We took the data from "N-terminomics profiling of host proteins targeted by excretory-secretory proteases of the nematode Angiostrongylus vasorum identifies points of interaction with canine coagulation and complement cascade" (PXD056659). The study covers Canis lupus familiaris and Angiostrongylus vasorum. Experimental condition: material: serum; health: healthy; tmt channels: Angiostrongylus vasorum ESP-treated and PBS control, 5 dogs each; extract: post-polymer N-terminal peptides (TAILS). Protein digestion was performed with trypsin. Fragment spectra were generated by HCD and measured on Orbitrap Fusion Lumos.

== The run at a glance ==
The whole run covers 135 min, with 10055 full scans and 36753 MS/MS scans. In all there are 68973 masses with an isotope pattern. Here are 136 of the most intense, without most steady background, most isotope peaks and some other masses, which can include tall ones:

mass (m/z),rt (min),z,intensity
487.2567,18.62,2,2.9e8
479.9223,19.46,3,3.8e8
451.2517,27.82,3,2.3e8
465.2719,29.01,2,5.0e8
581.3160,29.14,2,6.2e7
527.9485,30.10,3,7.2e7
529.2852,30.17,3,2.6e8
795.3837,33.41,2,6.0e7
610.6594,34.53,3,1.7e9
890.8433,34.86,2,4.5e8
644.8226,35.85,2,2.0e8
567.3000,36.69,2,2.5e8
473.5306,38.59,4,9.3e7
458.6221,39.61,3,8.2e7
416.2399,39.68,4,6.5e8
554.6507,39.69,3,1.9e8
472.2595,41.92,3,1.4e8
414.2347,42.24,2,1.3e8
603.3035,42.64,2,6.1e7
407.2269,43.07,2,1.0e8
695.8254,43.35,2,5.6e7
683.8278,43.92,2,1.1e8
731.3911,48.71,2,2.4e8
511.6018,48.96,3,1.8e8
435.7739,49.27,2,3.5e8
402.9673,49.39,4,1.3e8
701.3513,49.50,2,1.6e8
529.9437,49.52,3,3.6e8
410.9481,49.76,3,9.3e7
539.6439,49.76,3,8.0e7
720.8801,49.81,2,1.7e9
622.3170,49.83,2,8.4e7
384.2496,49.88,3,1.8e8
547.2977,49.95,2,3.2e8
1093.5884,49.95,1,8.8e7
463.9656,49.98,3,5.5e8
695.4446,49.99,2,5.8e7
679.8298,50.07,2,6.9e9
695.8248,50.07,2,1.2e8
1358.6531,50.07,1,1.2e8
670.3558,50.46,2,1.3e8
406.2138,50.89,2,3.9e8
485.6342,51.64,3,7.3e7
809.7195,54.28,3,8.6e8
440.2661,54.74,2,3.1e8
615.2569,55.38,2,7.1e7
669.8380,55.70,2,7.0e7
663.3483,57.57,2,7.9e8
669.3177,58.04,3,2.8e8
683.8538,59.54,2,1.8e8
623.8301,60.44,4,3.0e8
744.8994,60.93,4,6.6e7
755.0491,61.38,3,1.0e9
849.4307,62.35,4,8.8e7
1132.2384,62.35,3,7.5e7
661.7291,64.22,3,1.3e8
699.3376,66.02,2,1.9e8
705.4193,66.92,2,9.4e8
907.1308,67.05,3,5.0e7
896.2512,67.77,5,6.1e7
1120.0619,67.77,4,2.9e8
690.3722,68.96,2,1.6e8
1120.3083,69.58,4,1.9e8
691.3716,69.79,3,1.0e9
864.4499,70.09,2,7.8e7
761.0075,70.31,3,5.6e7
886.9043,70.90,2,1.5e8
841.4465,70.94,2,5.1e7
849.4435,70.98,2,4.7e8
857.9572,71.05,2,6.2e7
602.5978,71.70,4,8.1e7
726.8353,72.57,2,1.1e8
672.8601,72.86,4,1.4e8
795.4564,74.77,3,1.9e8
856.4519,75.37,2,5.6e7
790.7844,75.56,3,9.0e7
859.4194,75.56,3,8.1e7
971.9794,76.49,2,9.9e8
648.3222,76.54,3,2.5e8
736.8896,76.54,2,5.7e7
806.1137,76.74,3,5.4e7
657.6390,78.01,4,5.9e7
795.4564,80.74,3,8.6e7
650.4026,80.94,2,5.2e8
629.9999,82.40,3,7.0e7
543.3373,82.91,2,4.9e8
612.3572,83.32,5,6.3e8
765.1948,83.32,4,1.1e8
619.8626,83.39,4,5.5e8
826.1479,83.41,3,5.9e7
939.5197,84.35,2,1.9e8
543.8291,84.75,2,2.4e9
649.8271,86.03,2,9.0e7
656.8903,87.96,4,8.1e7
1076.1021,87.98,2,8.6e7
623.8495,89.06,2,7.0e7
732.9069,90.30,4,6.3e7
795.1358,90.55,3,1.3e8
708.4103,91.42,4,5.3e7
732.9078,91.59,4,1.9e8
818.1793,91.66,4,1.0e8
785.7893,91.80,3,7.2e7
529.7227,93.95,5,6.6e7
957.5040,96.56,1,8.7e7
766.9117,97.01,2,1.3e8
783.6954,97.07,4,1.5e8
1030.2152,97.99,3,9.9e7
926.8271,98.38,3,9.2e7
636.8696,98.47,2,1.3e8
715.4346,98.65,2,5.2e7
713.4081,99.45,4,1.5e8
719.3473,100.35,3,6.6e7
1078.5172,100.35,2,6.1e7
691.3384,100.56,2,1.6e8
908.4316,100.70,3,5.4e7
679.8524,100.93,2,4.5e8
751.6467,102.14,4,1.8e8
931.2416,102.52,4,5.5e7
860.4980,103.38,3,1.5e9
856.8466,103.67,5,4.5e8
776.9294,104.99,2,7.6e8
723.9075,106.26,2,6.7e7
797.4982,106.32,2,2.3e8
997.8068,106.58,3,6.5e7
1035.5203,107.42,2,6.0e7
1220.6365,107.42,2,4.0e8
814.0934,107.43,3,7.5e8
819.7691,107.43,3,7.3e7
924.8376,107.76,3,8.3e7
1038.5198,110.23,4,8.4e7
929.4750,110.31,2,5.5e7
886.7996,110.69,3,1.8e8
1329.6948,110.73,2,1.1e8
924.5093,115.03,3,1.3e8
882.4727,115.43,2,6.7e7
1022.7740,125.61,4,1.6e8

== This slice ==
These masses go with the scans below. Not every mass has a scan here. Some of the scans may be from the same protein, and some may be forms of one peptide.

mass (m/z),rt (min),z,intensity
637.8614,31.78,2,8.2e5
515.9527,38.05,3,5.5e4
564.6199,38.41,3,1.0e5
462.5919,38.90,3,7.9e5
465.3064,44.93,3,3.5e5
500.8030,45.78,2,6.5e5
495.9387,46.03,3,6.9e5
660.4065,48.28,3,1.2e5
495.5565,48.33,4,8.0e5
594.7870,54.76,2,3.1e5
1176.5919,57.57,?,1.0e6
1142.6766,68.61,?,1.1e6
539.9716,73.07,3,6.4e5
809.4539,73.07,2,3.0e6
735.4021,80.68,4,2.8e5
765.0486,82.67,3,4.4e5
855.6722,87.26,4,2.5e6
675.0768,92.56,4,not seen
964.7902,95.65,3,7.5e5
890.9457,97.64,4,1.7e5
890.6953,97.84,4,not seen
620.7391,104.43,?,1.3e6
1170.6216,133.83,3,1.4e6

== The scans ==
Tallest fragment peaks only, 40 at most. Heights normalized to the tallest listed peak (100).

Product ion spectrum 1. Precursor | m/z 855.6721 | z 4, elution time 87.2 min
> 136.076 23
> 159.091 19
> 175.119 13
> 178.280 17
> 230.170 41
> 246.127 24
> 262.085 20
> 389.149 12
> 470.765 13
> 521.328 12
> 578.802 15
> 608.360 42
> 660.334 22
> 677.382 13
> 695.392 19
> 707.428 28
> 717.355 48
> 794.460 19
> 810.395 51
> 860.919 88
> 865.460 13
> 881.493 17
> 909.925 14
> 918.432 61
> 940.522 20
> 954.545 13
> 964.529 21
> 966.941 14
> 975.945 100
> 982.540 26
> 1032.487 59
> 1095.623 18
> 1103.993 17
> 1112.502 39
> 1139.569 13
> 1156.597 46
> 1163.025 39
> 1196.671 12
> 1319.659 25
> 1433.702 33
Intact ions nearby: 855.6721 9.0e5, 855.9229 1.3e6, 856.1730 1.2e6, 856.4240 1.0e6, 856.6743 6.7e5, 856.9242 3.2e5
Peak annotations:
m/z 136.08: imm. Y
m/z 159.09: imm. W
m/z 175.12: y1
m/z 230.17: whole tag
m/z 262.09: internal TC(+57.02)
m/z 389.15: internal C(+57.02)LD
m/z 470.77: y5²⁺
m/z 521.33: internal YK(+229.16)
m/z 578.80: y7²⁺
m/z 608.36: internal SYK(+229.16)
m/z 660.33: y8²⁺
m/z 695.39: internal SYK(+229.16)S
m/z 707.43: b4
m/z 717.36: y9²⁺
m/z 794.46: b5
m/z 810.40: y10²⁺
m/z 860.92: y11²⁺
m/z 881.49: b6
m/z 909.93: y12-NH3²⁺
m/z 918.43: y12²⁺
m/z 940.52: y5
m/z 954.55: a7
m/z 964.53: b7-H2O
m/z 966.94: y13-H2O²⁺
m/z 975.95: y13²⁺
m/z 982.54: b7
m/z 1032.49: y14²⁺
m/z 1095.62: b8
m/z 1103.99: y15-NH3²⁺
m/z 1112.50: y15²⁺
m/z 1139.57: y7-NH3
m/z 1156.60: y7
m/z 1163.03: y16²⁺
m/z 1196.67: b9
m/z 1319.66: y8
m/z 1433.70: y9
ID: VSYK(+229.16)SSTLTC(+57.02)LDDTWNYSEFC(+57.02)TK(+229.16)R (99%)
Protein: Complement component 4 binding protein alpha (LOC100855476, A0A8C0YYV5, Canis lupus)

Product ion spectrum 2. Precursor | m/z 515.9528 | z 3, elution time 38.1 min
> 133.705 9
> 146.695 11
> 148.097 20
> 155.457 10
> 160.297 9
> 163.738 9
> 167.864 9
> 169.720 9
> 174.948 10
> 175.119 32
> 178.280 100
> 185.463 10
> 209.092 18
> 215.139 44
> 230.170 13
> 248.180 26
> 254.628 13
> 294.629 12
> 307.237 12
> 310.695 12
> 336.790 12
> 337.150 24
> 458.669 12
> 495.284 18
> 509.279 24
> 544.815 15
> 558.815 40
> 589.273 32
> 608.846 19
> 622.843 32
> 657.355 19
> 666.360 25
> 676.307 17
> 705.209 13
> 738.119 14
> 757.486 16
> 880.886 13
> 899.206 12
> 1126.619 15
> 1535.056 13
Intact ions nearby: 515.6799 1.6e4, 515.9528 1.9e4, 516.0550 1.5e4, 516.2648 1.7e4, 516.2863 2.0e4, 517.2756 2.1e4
Peak annotations:
m/z 215.14: y2
m/z 230.17: whole tag
m/z 509.28: b7²⁺
m/z 558.82: b8²⁺
m/z 622.84: b9²⁺
m/z 657.36: b10-H2O²⁺
m/z 666.36: b10²⁺
ID: DRAK(+229.16)ESTVQSPV (75%)
Protein: Complement component 4 binding protein alpha (LOC100855476, A0A8C0YYV5, Canis lupus), if the peptide is right

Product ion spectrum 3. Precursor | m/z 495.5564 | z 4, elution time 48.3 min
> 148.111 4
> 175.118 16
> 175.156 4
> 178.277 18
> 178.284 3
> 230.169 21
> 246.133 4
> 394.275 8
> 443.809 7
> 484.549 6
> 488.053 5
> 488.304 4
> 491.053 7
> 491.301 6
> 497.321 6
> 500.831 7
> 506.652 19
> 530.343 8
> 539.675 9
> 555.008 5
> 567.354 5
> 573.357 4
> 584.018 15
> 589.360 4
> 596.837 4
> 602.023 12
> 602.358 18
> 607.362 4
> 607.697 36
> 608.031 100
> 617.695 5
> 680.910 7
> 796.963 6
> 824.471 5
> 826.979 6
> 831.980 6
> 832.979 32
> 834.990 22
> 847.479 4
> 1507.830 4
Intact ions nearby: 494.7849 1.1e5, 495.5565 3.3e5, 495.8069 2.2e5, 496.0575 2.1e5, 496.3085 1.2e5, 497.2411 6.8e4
Peak annotations:
m/z 175.12: y1
m/z 230.17: whole tag
m/z 394.28: b3²⁺
m/z 443.81: b4²⁺
m/z 491.05: p-H2O⁴⁺
m/z 491.30: p-NH3⁴⁺
m/z 500.83: b5²⁺
m/z 506.65: b7³⁺
m/z 539.68: b8³⁺
m/z 555.01: y10³⁺
m/z 573.36: b9³⁺
m/z 596.84: y8²⁺
ID: (+229.16)-SLK(+229.16)VNC(+57.02)K(+229.16)VTSR (99%)
Protein: Inter-alpha-trypsin inhibitor heavy chain H1 (ITIH1, A0A8I3Q1V1, Canis lupus)

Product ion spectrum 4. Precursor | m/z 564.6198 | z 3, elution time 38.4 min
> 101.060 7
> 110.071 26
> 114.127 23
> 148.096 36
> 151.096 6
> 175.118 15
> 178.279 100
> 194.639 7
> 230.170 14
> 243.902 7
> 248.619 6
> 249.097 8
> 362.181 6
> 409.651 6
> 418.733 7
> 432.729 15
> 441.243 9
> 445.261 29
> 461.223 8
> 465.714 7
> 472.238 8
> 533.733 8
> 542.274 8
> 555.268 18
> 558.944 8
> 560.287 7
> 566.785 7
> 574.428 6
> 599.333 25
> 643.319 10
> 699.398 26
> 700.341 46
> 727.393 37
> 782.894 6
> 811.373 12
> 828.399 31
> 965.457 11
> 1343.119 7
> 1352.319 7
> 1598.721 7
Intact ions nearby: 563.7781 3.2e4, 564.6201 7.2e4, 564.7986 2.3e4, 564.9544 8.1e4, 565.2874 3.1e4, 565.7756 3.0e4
Peak annotations:
m/z 110.07: imm. H
m/z 175.12: y1
m/z 230.17: whole tag
m/z 362.18: y3-NH3
m/z 432.73: b7²⁺
m/z 445.26: b3
m/z 542.27: y4
m/z 558.94: p-NH3³⁺
m/z 566.79: b10-H2O²⁺
m/z 599.33: b5
m/z 643.32: y5
m/z 699.40: a6
m/z 700.34: y6
m/z 727.39: b6
m/z 811.37: y7-NH3
m/z 828.40: y7
m/z 965.46: y8
ID: (+229.16)-AGSPGQHQGTYFGR (99%)
Protein: Inter-alpha-trypsin inhibitor heavy chain H1 (ITIH1, A0A8I3Q1V1, Canis lupus)

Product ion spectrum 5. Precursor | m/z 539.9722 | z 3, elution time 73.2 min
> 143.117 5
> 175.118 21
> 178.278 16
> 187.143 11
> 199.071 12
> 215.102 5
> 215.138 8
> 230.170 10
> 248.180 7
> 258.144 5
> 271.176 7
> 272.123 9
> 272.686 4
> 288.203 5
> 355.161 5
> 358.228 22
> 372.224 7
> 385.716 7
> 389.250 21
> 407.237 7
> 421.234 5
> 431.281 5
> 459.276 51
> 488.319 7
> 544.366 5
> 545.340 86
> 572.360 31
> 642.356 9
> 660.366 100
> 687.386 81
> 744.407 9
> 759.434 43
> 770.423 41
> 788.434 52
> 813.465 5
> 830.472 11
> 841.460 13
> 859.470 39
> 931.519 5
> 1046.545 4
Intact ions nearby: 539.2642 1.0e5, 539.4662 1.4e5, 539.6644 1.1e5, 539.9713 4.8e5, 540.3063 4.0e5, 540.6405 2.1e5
Peak annotations:
m/z 175.12: y1
m/z 187.14: internal TL-CO
m/z 215.10: internal VD
m/z 215.14: internal TL
m/z 230.17: whole tag
m/z 258.14: internal GVT
m/z 271.18: y2-NH3
m/z 272.12: internal VDG
m/z 288.20: y2
m/z 358.23: b1
m/z 372.22: y3-NH3
m/z 389.25: y3
m/z 431.28: a2
m/z 459.28: b2
m/z 488.32: y4
m/z 544.37: a3
m/z 545.34: y5
m/z 572.36: b3
m/z 642.36: y6-H2O
m/z 660.37: y6
m/z 687.39: b4
m/z 759.43: y7
m/z 770.42: b5-H2O
m/z 788.43: b5
m/z 830.47: y8
m/z 841.46: b6-H2O
m/z 859.47: b6
m/z 931.52: y9
m/z 1046.55: y10
ID: (+229.16)-QTLDTAVDGVTIR (99%)
Protein: Inter-alpha-trypsin inhibitor heavy chain H1 (ITIH1, A0A8I3Q1V1, Canis lupus)

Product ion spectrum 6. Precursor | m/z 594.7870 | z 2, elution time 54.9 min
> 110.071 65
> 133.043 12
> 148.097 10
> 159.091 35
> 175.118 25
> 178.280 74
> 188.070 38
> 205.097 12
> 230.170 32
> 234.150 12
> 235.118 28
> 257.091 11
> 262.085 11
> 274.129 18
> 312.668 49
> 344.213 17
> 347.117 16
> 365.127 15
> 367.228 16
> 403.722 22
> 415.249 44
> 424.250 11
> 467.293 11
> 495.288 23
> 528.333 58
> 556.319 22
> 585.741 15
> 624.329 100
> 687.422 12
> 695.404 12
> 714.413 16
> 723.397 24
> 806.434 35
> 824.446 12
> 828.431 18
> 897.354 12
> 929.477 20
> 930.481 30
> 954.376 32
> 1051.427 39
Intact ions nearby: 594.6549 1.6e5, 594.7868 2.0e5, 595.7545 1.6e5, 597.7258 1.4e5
Peak annotations:
m/z 110.07: imm. H
m/z 133.04: imm. C(cam)
m/z 159.09: imm. W
m/z 205.10: y1
m/z 230.17: whole tag
m/z 262.09: internal TC(+57.02)
m/z 312.67: b4²⁺
m/z 347.12: y2-H2O
m/z 365.13: y2
m/z 367.23: b1
m/z 403.72: b6-H2O²⁺
m/z 424.25: b2
m/z 467.29: a3
m/z 495.29: b3
m/z 624.33: b4
m/z 695.40: a5
m/z 723.40: b5
m/z 806.43: b6-H2O
m/z 824.45: b6
ID: (+229.16)-HGAEVTC(+57.02)W (99%)
Protein: Inter-alpha-trypsin inhibitor heavy chain H1 (ITIH1, A0A8I3Q1V1, Canis lupus)

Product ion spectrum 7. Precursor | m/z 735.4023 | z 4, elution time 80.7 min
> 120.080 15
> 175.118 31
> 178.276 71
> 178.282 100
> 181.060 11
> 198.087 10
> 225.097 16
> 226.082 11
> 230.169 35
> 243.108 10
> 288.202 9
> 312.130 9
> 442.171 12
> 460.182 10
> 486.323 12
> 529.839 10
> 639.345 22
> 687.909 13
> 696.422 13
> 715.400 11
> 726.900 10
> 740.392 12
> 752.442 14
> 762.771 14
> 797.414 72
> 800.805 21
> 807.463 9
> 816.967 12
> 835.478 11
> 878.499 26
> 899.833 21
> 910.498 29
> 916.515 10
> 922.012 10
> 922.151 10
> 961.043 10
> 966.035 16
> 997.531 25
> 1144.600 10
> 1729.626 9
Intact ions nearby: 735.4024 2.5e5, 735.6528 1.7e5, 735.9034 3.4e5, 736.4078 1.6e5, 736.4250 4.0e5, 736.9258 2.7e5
Peak annotations:
m/z 120.08: imm. F
m/z 175.12: y1
m/z 225.10: b2-H2O
m/z 226.08: b2-NH3
m/z 230.17: whole tag
m/z 243.11: b2
m/z 312.13: b3-H2O
m/z 460.18: b4-NH3
m/z 639.35: y5
m/z 687.91: b8-NH3²⁺
m/z 696.42: b8²⁺
m/z 740.39: y6
m/z 797.41: y7
m/z 910.50: y8
m/z 997.53: y9
m/z 1144.60: y10
ID: QNSFLSK(+229.16)K(+229.16)QQM(+15.99)FSIGTTLSYR (90%)
Protein: Complement component 4 binding protein alpha (LOC100855476, A0A8C0YYV5, Canis lupus)

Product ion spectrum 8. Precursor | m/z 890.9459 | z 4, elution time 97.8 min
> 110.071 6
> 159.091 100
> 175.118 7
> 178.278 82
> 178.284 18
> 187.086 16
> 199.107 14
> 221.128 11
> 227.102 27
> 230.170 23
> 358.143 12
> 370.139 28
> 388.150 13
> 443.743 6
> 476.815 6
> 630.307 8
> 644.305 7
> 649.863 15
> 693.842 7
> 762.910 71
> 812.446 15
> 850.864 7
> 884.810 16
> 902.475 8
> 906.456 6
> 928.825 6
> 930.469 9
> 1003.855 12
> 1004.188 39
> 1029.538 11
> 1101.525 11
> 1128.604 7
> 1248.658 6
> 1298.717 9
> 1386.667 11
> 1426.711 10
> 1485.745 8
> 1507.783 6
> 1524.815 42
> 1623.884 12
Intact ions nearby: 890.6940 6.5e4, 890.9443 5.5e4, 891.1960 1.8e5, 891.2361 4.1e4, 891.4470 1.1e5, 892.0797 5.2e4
Peak annotations:
m/z 110.07: imm. H
m/z 159.09: imm. W
m/z 175.12: y1
m/z 199.11: internal PE-CO
m/z 227.10: internal PE
m/z 230.17: whole tag
m/z 358.14: internal PEM
m/z 476.82: y6²⁺
m/z 649.86: y9²⁺
m/z 762.91: y11²⁺
m/z 812.45: y12²⁺
m/z 906.46: b5
m/z 1298.72: y9
m/z 1507.78: y11-NH3
m/z 1524.82: y11
m/z 1623.88: y12
ID: (+229.16)-TWYPEMPK(+100.02)C(+57.02)EWVVPEGC(+57.02)EHILK(+229.16)GR via the M+1 peak (40%)
Protein: Complement component 4 binding protein alpha (LOC100855476, A0A8C0YYV5, Canis lupus), if the peptide is right

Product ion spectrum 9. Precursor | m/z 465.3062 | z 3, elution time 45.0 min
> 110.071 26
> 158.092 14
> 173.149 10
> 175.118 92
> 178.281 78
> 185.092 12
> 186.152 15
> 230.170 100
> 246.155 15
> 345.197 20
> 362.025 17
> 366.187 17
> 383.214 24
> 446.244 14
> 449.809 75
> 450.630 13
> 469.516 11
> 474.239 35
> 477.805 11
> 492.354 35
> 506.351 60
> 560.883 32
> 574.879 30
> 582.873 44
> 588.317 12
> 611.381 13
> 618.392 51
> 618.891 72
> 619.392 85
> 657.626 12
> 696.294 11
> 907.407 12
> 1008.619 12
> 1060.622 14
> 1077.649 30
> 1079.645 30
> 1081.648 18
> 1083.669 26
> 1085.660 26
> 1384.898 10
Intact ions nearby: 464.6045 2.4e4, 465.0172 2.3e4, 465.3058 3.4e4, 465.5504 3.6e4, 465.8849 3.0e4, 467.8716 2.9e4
Peak annotations:
m/z 110.07: imm. H
m/z 158.09: y1-NH3
m/z 175.12: y1
m/z 230.17: whole tag
m/z 246.16: y2
m/z 366.19: y3-NH3
m/z 383.21: y3
m/z 449.81: b4²⁺
m/z 477.81: y6²⁺
m/z 506.35: b5²⁺
m/z 574.88: b6²⁺
ID: (+229.16)-PITK(+229.16)IHAR (99%)
Protein: Enolase (S4VN45, Angiostrongylus cantonensis)

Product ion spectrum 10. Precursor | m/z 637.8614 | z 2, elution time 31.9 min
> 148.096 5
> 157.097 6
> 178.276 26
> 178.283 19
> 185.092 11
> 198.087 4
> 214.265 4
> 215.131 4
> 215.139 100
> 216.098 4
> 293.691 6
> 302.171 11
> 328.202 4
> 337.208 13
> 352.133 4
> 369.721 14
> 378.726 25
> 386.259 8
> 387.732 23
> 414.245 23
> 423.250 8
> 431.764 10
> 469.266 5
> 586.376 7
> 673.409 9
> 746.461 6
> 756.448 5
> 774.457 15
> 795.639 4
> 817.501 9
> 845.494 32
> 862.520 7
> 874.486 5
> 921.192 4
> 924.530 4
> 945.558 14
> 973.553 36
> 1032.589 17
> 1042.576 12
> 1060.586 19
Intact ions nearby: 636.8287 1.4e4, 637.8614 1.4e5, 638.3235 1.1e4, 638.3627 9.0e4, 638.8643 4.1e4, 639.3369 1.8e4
Peak annotations:
m/z 157.10: internal SP-CO
m/z 185.09: internal SP
m/z 198.09: internal QS-H2O
m/z 215.14: y2
m/z 216.10: internal QS
m/z 302.17: y3
m/z 414.25: b6-H2O²⁺
m/z 423.25: b6²⁺
m/z 817.50: a6
m/z 845.49: b6
m/z 945.56: a7
m/z 973.55: b7
m/z 1032.59: a8
m/z 1042.58: b8-H2O
m/z 1060.59: b8
ID: AK(+229.16)ESTVQSPV (45%)
Protein: Complement component 4 binding protein alpha (LOC100855476, A0A8C0YYV5, Canis lupus), if the peptide is right

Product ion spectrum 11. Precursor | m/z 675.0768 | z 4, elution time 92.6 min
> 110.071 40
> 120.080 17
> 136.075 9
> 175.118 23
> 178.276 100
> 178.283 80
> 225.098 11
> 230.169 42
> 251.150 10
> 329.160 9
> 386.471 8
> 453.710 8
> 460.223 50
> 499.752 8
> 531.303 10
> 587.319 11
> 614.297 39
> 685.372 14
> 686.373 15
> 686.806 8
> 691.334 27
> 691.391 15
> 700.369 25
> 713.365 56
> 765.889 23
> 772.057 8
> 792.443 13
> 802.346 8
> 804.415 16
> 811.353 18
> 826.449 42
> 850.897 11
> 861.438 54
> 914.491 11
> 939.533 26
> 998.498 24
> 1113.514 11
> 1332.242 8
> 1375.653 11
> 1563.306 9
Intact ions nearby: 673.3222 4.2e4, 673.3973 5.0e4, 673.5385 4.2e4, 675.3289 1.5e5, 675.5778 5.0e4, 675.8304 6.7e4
Peak annotations:
m/z 110.07: imm. H
m/z 120.08: imm. F
m/z 175.12: y1
m/z 225.10: internal HS
m/z 230.17: whole tag
m/z 251.15: internal IH
m/z 460.22: b2
m/z 499.75: y8²⁺
m/z 531.30: y4
m/z 614.30: b4
m/z 685.37: a5
m/z 691.33: y5
m/z 713.37: b5
m/z 802.35: y13-H2O²⁺
m/z 804.42: y6
m/z 811.35: y13²⁺
m/z 826.45: b6
m/z 861.44: y7
m/z 939.53: b7
m/z 998.50: y8
m/z 1113.51: y9
ID: (+229.16)-DDPGVLIHSC(+57.02)NFDHGLC(+57.02)GWIR (99%)
Protein: Nephronectin (NPNT, A0A8C0PFG6, Canis lupus)

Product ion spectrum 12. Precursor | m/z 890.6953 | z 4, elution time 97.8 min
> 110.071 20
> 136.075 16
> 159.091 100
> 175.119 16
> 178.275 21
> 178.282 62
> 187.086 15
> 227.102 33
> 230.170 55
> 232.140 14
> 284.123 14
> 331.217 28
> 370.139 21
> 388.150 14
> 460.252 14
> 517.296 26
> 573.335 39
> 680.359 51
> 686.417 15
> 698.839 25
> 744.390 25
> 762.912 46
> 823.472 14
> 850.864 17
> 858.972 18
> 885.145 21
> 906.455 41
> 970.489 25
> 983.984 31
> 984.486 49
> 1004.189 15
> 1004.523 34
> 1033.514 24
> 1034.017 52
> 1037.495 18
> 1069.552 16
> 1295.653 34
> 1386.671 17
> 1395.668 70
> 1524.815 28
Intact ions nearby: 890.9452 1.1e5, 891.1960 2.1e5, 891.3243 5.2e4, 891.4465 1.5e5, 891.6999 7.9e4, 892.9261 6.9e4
Peak annotations:
m/z 110.07: imm. H
m/z 136.08: imm. Y
m/z 159.09: imm. W
m/z 175.12: y1
m/z 227.10: internal PE
m/z 230.17: whole tag
m/z 232.14: y2
m/z 284.12: internal PEG
m/z 331.22: b1
m/z 460.25: y3
m/z 517.30: b2
m/z 573.34: y4
m/z 680.36: b3
m/z 686.42: y5
m/z 744.39: internal PK(+229.16)C(+57.02)E
m/z 823.47: y6
m/z 906.46: b5
m/z 983.98: b11²⁺
m/z 984.49: b11²⁺+i
m/z 1033.51: b12²⁺
m/z 1034.02: b12²⁺+i
m/z 1037.50: b6
m/z 1395.67: y11
ID: (+229.16)-TWYPEMPK(+229.16)C(+57.02)EWVVPEGC(+57.02)EHILK(+100.02)GR (90%)
Protein: Complement component 4 binding protein alpha (LOC100855476, A0A8C0YYV5, Canis lupus)

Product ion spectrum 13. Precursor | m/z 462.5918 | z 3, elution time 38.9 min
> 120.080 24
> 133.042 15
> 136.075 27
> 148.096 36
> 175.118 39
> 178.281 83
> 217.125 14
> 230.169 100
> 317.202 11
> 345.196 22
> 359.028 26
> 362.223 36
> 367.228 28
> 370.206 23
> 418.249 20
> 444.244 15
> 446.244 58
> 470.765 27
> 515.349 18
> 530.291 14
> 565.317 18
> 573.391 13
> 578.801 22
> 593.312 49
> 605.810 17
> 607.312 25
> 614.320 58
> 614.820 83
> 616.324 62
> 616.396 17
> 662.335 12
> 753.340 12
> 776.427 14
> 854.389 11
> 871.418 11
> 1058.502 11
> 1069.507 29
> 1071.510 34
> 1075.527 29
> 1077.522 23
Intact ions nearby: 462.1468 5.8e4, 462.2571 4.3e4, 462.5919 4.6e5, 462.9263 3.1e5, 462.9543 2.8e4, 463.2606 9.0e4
Peak annotations:
m/z 120.08: imm. F
m/z 133.04: imm. C(cam)
m/z 175.12: y1
m/z 230.17: whole tag
m/z 317.20: b1
m/z 418.25: a2
m/z 446.24: b2
m/z 470.77: y5²⁺
m/z 515.35: y2-NH3
m/z 565.32: a3
m/z 593.31: b3
m/z 616.40: y3-NH3
m/z 753.34: b4
m/z 776.43: y4-NH3
m/z 854.39: b5
ID: (+229.16)-SEFC(+57.02)TK(+229.16)R (99%)
Protein: Complement component 4 binding protein alpha (LOC100855476, A0A8C0YYV5, Canis lupus)

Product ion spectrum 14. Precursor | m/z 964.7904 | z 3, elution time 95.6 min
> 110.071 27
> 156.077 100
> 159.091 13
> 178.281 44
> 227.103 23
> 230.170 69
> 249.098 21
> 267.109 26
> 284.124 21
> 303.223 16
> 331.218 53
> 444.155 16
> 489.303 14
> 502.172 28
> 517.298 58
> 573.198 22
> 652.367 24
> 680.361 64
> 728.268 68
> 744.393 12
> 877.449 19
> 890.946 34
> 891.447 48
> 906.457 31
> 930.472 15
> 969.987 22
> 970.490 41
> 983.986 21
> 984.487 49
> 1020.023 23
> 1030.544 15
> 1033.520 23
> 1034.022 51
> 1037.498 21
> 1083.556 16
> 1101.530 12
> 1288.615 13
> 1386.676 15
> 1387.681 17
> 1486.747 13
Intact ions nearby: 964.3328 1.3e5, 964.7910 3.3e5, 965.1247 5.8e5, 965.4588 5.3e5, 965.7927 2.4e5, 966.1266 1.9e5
Compared with scan 12, this peptide measures about 667.40 Da lighter. Shared peaks include scan 12's b1, b2, b3, b5, b6, b11²⁺ and b12²⁺. Shifted by that mass: that scan's y11 to 728.27 (y6 here).
Peak annotations:
m/z 110.07: imm. H
m/z 156.08: y1
m/z 159.09: imm. W
m/z 227.10: internal PE
m/z 230.17: whole tag
m/z 267.11: y2-H2O
m/z 284.12: internal PEG
m/z 303.22: a1
m/z 331.22: b1
m/z 444.16: internal PEGC(+57.02)
m/z 489.30: a2
m/z 502.17: y4
m/z 517.30: b2
m/z 573.20: internal PEGC(+57.02)E
m/z 652.37: a3
m/z 680.36: b3
m/z 728.27: y6
m/z 744.39: internal PK(+229.16)C(+57.02)E
m/z 890.95: b10²⁺
m/z 891.45: b10²⁺+i
m/z 906.46: b5
m/z 930.47: internal PK(+229.16)C(+57.02)EW
m/z 983.99: b11²⁺
m/z 984.49: b11²⁺+i
m/z 1033.52: b12²⁺
m/z 1034.02: b12²⁺+i
m/z 1037.50: b6
ID: (+229.16)-TWYPEMPK(+229.16)C(+57.02)EWVVPEGC(+57.02)EH (99%)
Protein: Complement component 4 binding protein alpha (LOC100855476, A0A8C0YYV5, Canis lupus)

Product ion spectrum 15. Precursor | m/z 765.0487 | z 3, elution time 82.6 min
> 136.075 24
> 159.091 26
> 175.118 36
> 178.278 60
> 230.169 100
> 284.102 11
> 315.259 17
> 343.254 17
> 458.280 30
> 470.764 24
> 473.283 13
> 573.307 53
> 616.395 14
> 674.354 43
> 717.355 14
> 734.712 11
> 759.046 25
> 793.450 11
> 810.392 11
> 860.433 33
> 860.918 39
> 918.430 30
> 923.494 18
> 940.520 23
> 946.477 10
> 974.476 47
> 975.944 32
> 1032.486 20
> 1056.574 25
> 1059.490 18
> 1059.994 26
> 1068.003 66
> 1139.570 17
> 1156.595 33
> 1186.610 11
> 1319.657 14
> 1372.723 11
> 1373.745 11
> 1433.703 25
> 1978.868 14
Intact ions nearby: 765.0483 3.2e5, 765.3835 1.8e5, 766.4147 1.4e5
Compared with scan 1, this peptide measures about 1126.54 Da lighter. The peaks in common include scan 1's y7, y8, y9, y9²⁺, y10²⁺, y11²⁺, y12²⁺ and y13²⁺.
Peak annotations:
m/z 136.08: imm. Y
m/z 159.09: imm. W
m/z 175.12: y1
m/z 230.17: whole tag
m/z 315.26: a1
m/z 343.25: b1
m/z 458.28: b2
m/z 470.76: y5²⁺
m/z 573.31: b3
m/z 616.40: y3-NH3
m/z 674.35: b4
m/z 717.36: y9²⁺
m/z 759.05: p-H2O³⁺
m/z 793.45: y4
m/z 810.39: y10²⁺
m/z 860.43: b5
m/z 860.92: y11²⁺
m/z 918.43: y12²⁺
m/z 923.49: y5-NH3
m/z 940.52: y5
m/z 946.48: a6
m/z 974.48: b6
m/z 975.94: y13²⁺
m/z 1139.57: y7-NH3
m/z 1156.60: y7
m/z 1319.66: y8
m/z 1433.70: y9
ID: (+229.16)-LDDTWNYSEFC(+57.02)TK(+229.16)R (99%)
Protein: Complement component 4 binding protein alpha (LOC100855476, A0A8C0YYV5, Canis lupus)

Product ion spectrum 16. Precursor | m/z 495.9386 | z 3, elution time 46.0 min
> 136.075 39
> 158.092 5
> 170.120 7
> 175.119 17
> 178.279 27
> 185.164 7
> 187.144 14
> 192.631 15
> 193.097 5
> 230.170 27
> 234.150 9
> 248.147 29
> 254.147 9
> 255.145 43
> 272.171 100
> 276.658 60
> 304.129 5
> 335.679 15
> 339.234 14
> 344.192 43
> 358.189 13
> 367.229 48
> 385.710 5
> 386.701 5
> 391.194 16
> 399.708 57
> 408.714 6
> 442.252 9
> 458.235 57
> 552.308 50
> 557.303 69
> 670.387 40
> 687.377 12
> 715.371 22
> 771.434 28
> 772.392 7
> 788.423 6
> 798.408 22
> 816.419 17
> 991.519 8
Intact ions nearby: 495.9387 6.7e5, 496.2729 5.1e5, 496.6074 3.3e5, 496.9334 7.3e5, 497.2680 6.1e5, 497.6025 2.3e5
Peak annotations:
m/z 136.08: imm. Y
m/z 158.09: y1-NH3
m/z 175.12: y1
m/z 230.17: whole tag
m/z 248.15: b2²⁺
m/z 255.15: y2-NH3
m/z 272.17: y2
m/z 276.66: b3²⁺
m/z 339.23: a1
m/z 358.19: b4²⁺
m/z 367.23: b1
m/z 399.71: b5-H2O²⁺
m/z 408.71: b5²⁺
m/z 458.24: y4
m/z 552.31: b3
m/z 557.30: y5
m/z 670.39: y6
m/z 687.38: a4
m/z 715.37: b4
m/z 771.43: y7
m/z 788.42: a5
m/z 798.41: b5-H2O
m/z 816.42: b5
m/z 991.52: y9
ID: (+229.16)-HQGYTLVGEPR (99%)
Protein: Complement component 4 binding protein alpha (LOC100855476, A0A8C0YYV5, Canis lupus)

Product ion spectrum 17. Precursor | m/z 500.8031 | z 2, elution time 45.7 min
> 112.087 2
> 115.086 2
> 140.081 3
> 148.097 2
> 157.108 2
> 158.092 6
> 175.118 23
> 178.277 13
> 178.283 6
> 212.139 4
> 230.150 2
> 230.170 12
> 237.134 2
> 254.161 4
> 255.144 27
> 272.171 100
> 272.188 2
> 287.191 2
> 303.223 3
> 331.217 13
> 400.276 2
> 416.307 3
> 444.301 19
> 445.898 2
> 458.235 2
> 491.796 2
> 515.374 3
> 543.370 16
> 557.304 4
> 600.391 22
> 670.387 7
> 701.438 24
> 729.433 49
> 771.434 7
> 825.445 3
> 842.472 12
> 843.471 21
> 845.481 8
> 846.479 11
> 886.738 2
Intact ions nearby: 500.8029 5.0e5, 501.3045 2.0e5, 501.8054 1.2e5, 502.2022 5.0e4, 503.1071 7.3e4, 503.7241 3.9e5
Against scan 16, the neutral mass is about 485.20 Da lighter. The peaks in common include scan 16's y1, y2, y4, y5 and y6. Shifted by that mass: scan 16's b5 to 331.22 (b1 here).
Peak annotations:
m/z 112.09: imm. R-NH3
m/z 157.11: y1-H2O
m/z 158.09: y1-NH3
m/z 175.12: y1
m/z 230.17: whole tag
m/z 254.16: y2-H2O
m/z 255.14: y2-NH3
m/z 272.17: y2
m/z 303.22: a1
m/z 331.22: b1
m/z 416.31: a2
m/z 444.30: b2
m/z 458.24: y4
m/z 491.80: p-H2O²⁺
m/z 515.37: a3
m/z 543.37: b3
m/z 557.30: y5
m/z 600.39: b4
m/z 670.39: y6
m/z 701.44: a5
m/z 729.43: b5
ID: (+229.16)-TLVGEPR (99%)
Protein: Complement component 4 binding protein alpha (LOC100855476, A0A8C0YYV5, Canis lupus)

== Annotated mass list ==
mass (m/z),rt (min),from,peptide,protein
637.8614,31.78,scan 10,AK(+229.16)ESTVQSPV (only a guess),"Complement component 4 binding protein alpha (A0A8C0YYV5), if the peptide is right"
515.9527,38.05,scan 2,DRAK(+229.16)ESTVQSPV (uncertain),"Complement component 4 binding protein alpha (A0A8C0YYV5), if the peptide is right"
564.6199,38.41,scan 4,(+229.16)-AGSPGQHQGTYFGR,ITIH1
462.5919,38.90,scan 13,(+229.16)-SEFC(+57.02)TK(+229.16)R,Complement component 4 binding protein alpha (A0A8C0YYV5)
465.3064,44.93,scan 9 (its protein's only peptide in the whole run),(+229.16)-PITK(+229.16)IHAR,Enolase (S4VN45) (rests on one peptide)
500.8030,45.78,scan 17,(+229.16)-TLVGEPR,Complement component 4 binding protein alpha (A0A8C0YYV5)
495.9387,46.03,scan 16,(+229.16)-HQGYTLVGEPR,Complement component 4 binding protein alpha (A0A8C0YYV5)
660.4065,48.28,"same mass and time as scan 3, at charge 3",(+229.16)-SLK(+229.16)VNC(+57.02)K(+229.16)VTSR,ITIH1
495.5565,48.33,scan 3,(+229.16)-SLK(+229.16)VNC(+57.02)K(+229.16)VTSR,ITIH1
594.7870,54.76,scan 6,(+229.16)-HGAEVTC(+57.02)W,ITIH1
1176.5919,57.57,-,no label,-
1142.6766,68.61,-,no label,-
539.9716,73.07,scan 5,(+229.16)-QTLDTAVDGVTIR,ITIH1
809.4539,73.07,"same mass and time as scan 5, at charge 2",(+229.16)-QTLDTAVDGVTIR,ITIH1
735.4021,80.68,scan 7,QNSFLSK(+229.16)K(+229.16)QQM(+15.99)FSIGTTLSYR,Complement component 4 binding protein alpha (A0A8C0YYV5)
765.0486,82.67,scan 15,(+229.16)-LDDTWNYSEFC(+57.02)TK(+229.16)R,Complement component 4 binding protein alpha (A0A8C0YYV5)
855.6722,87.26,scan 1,VSYK(+229.16)SSTLTC(+57.02)LDDTWNYSEFC(+57.02)TK(+229.16)R,Complement component 4 binding protein alpha (A0A8C0YYV5)
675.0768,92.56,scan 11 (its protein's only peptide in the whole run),(+229.16)-DDPGVLIHSC(+57.02)NFDHGLC(+57.02)GWIR,NPNT (rests on one peptide)
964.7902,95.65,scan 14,(+229.16)-TWYPEMPK(+229.16)C(+57.02)EWVVPEGC(+57.02)EH,Complement component 4 binding protein alpha (A0A8C0YYV5)
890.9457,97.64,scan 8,(+229.16)-TWYPEMPK(+100.02)C(+57.02)EWVVPEGC(+57.02)EHILK(+229.16)GR via the M+1 peak (only a guess),"Complement component 4 binding protein alpha (A0A8C0YYV5), if the peptide is right"
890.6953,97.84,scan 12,(+229.16)-TWYPEMPK(+229.16)C(+57.02)EWVVPEGC(+57.02)EHILK(+100.02)GR,Complement component 4 binding protein alpha (A0A8C0YYV5)
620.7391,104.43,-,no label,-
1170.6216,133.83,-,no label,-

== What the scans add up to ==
- Scans 1, 7, 12, 13, 14, 15, 16 and 17: 8 peptides of Complement component 4 binding protein alpha (LOC100855476, A0A8C0YYV5, Canis lupus). These scans cover residues 94-117, 320-340, 464-474 and 539-562 of its 606 residues. Scans 2, 8 and 10 may belong here too.
- Scans 3, 4, 5 and 6: 4 peptides of Inter-alpha-trypsin inhibitor heavy chain H1 (ITIH1, A0A8I3Q1V1, Canis lupus). These scans cover residues 41-64, 718-731 and 880-887 of its 910 residues.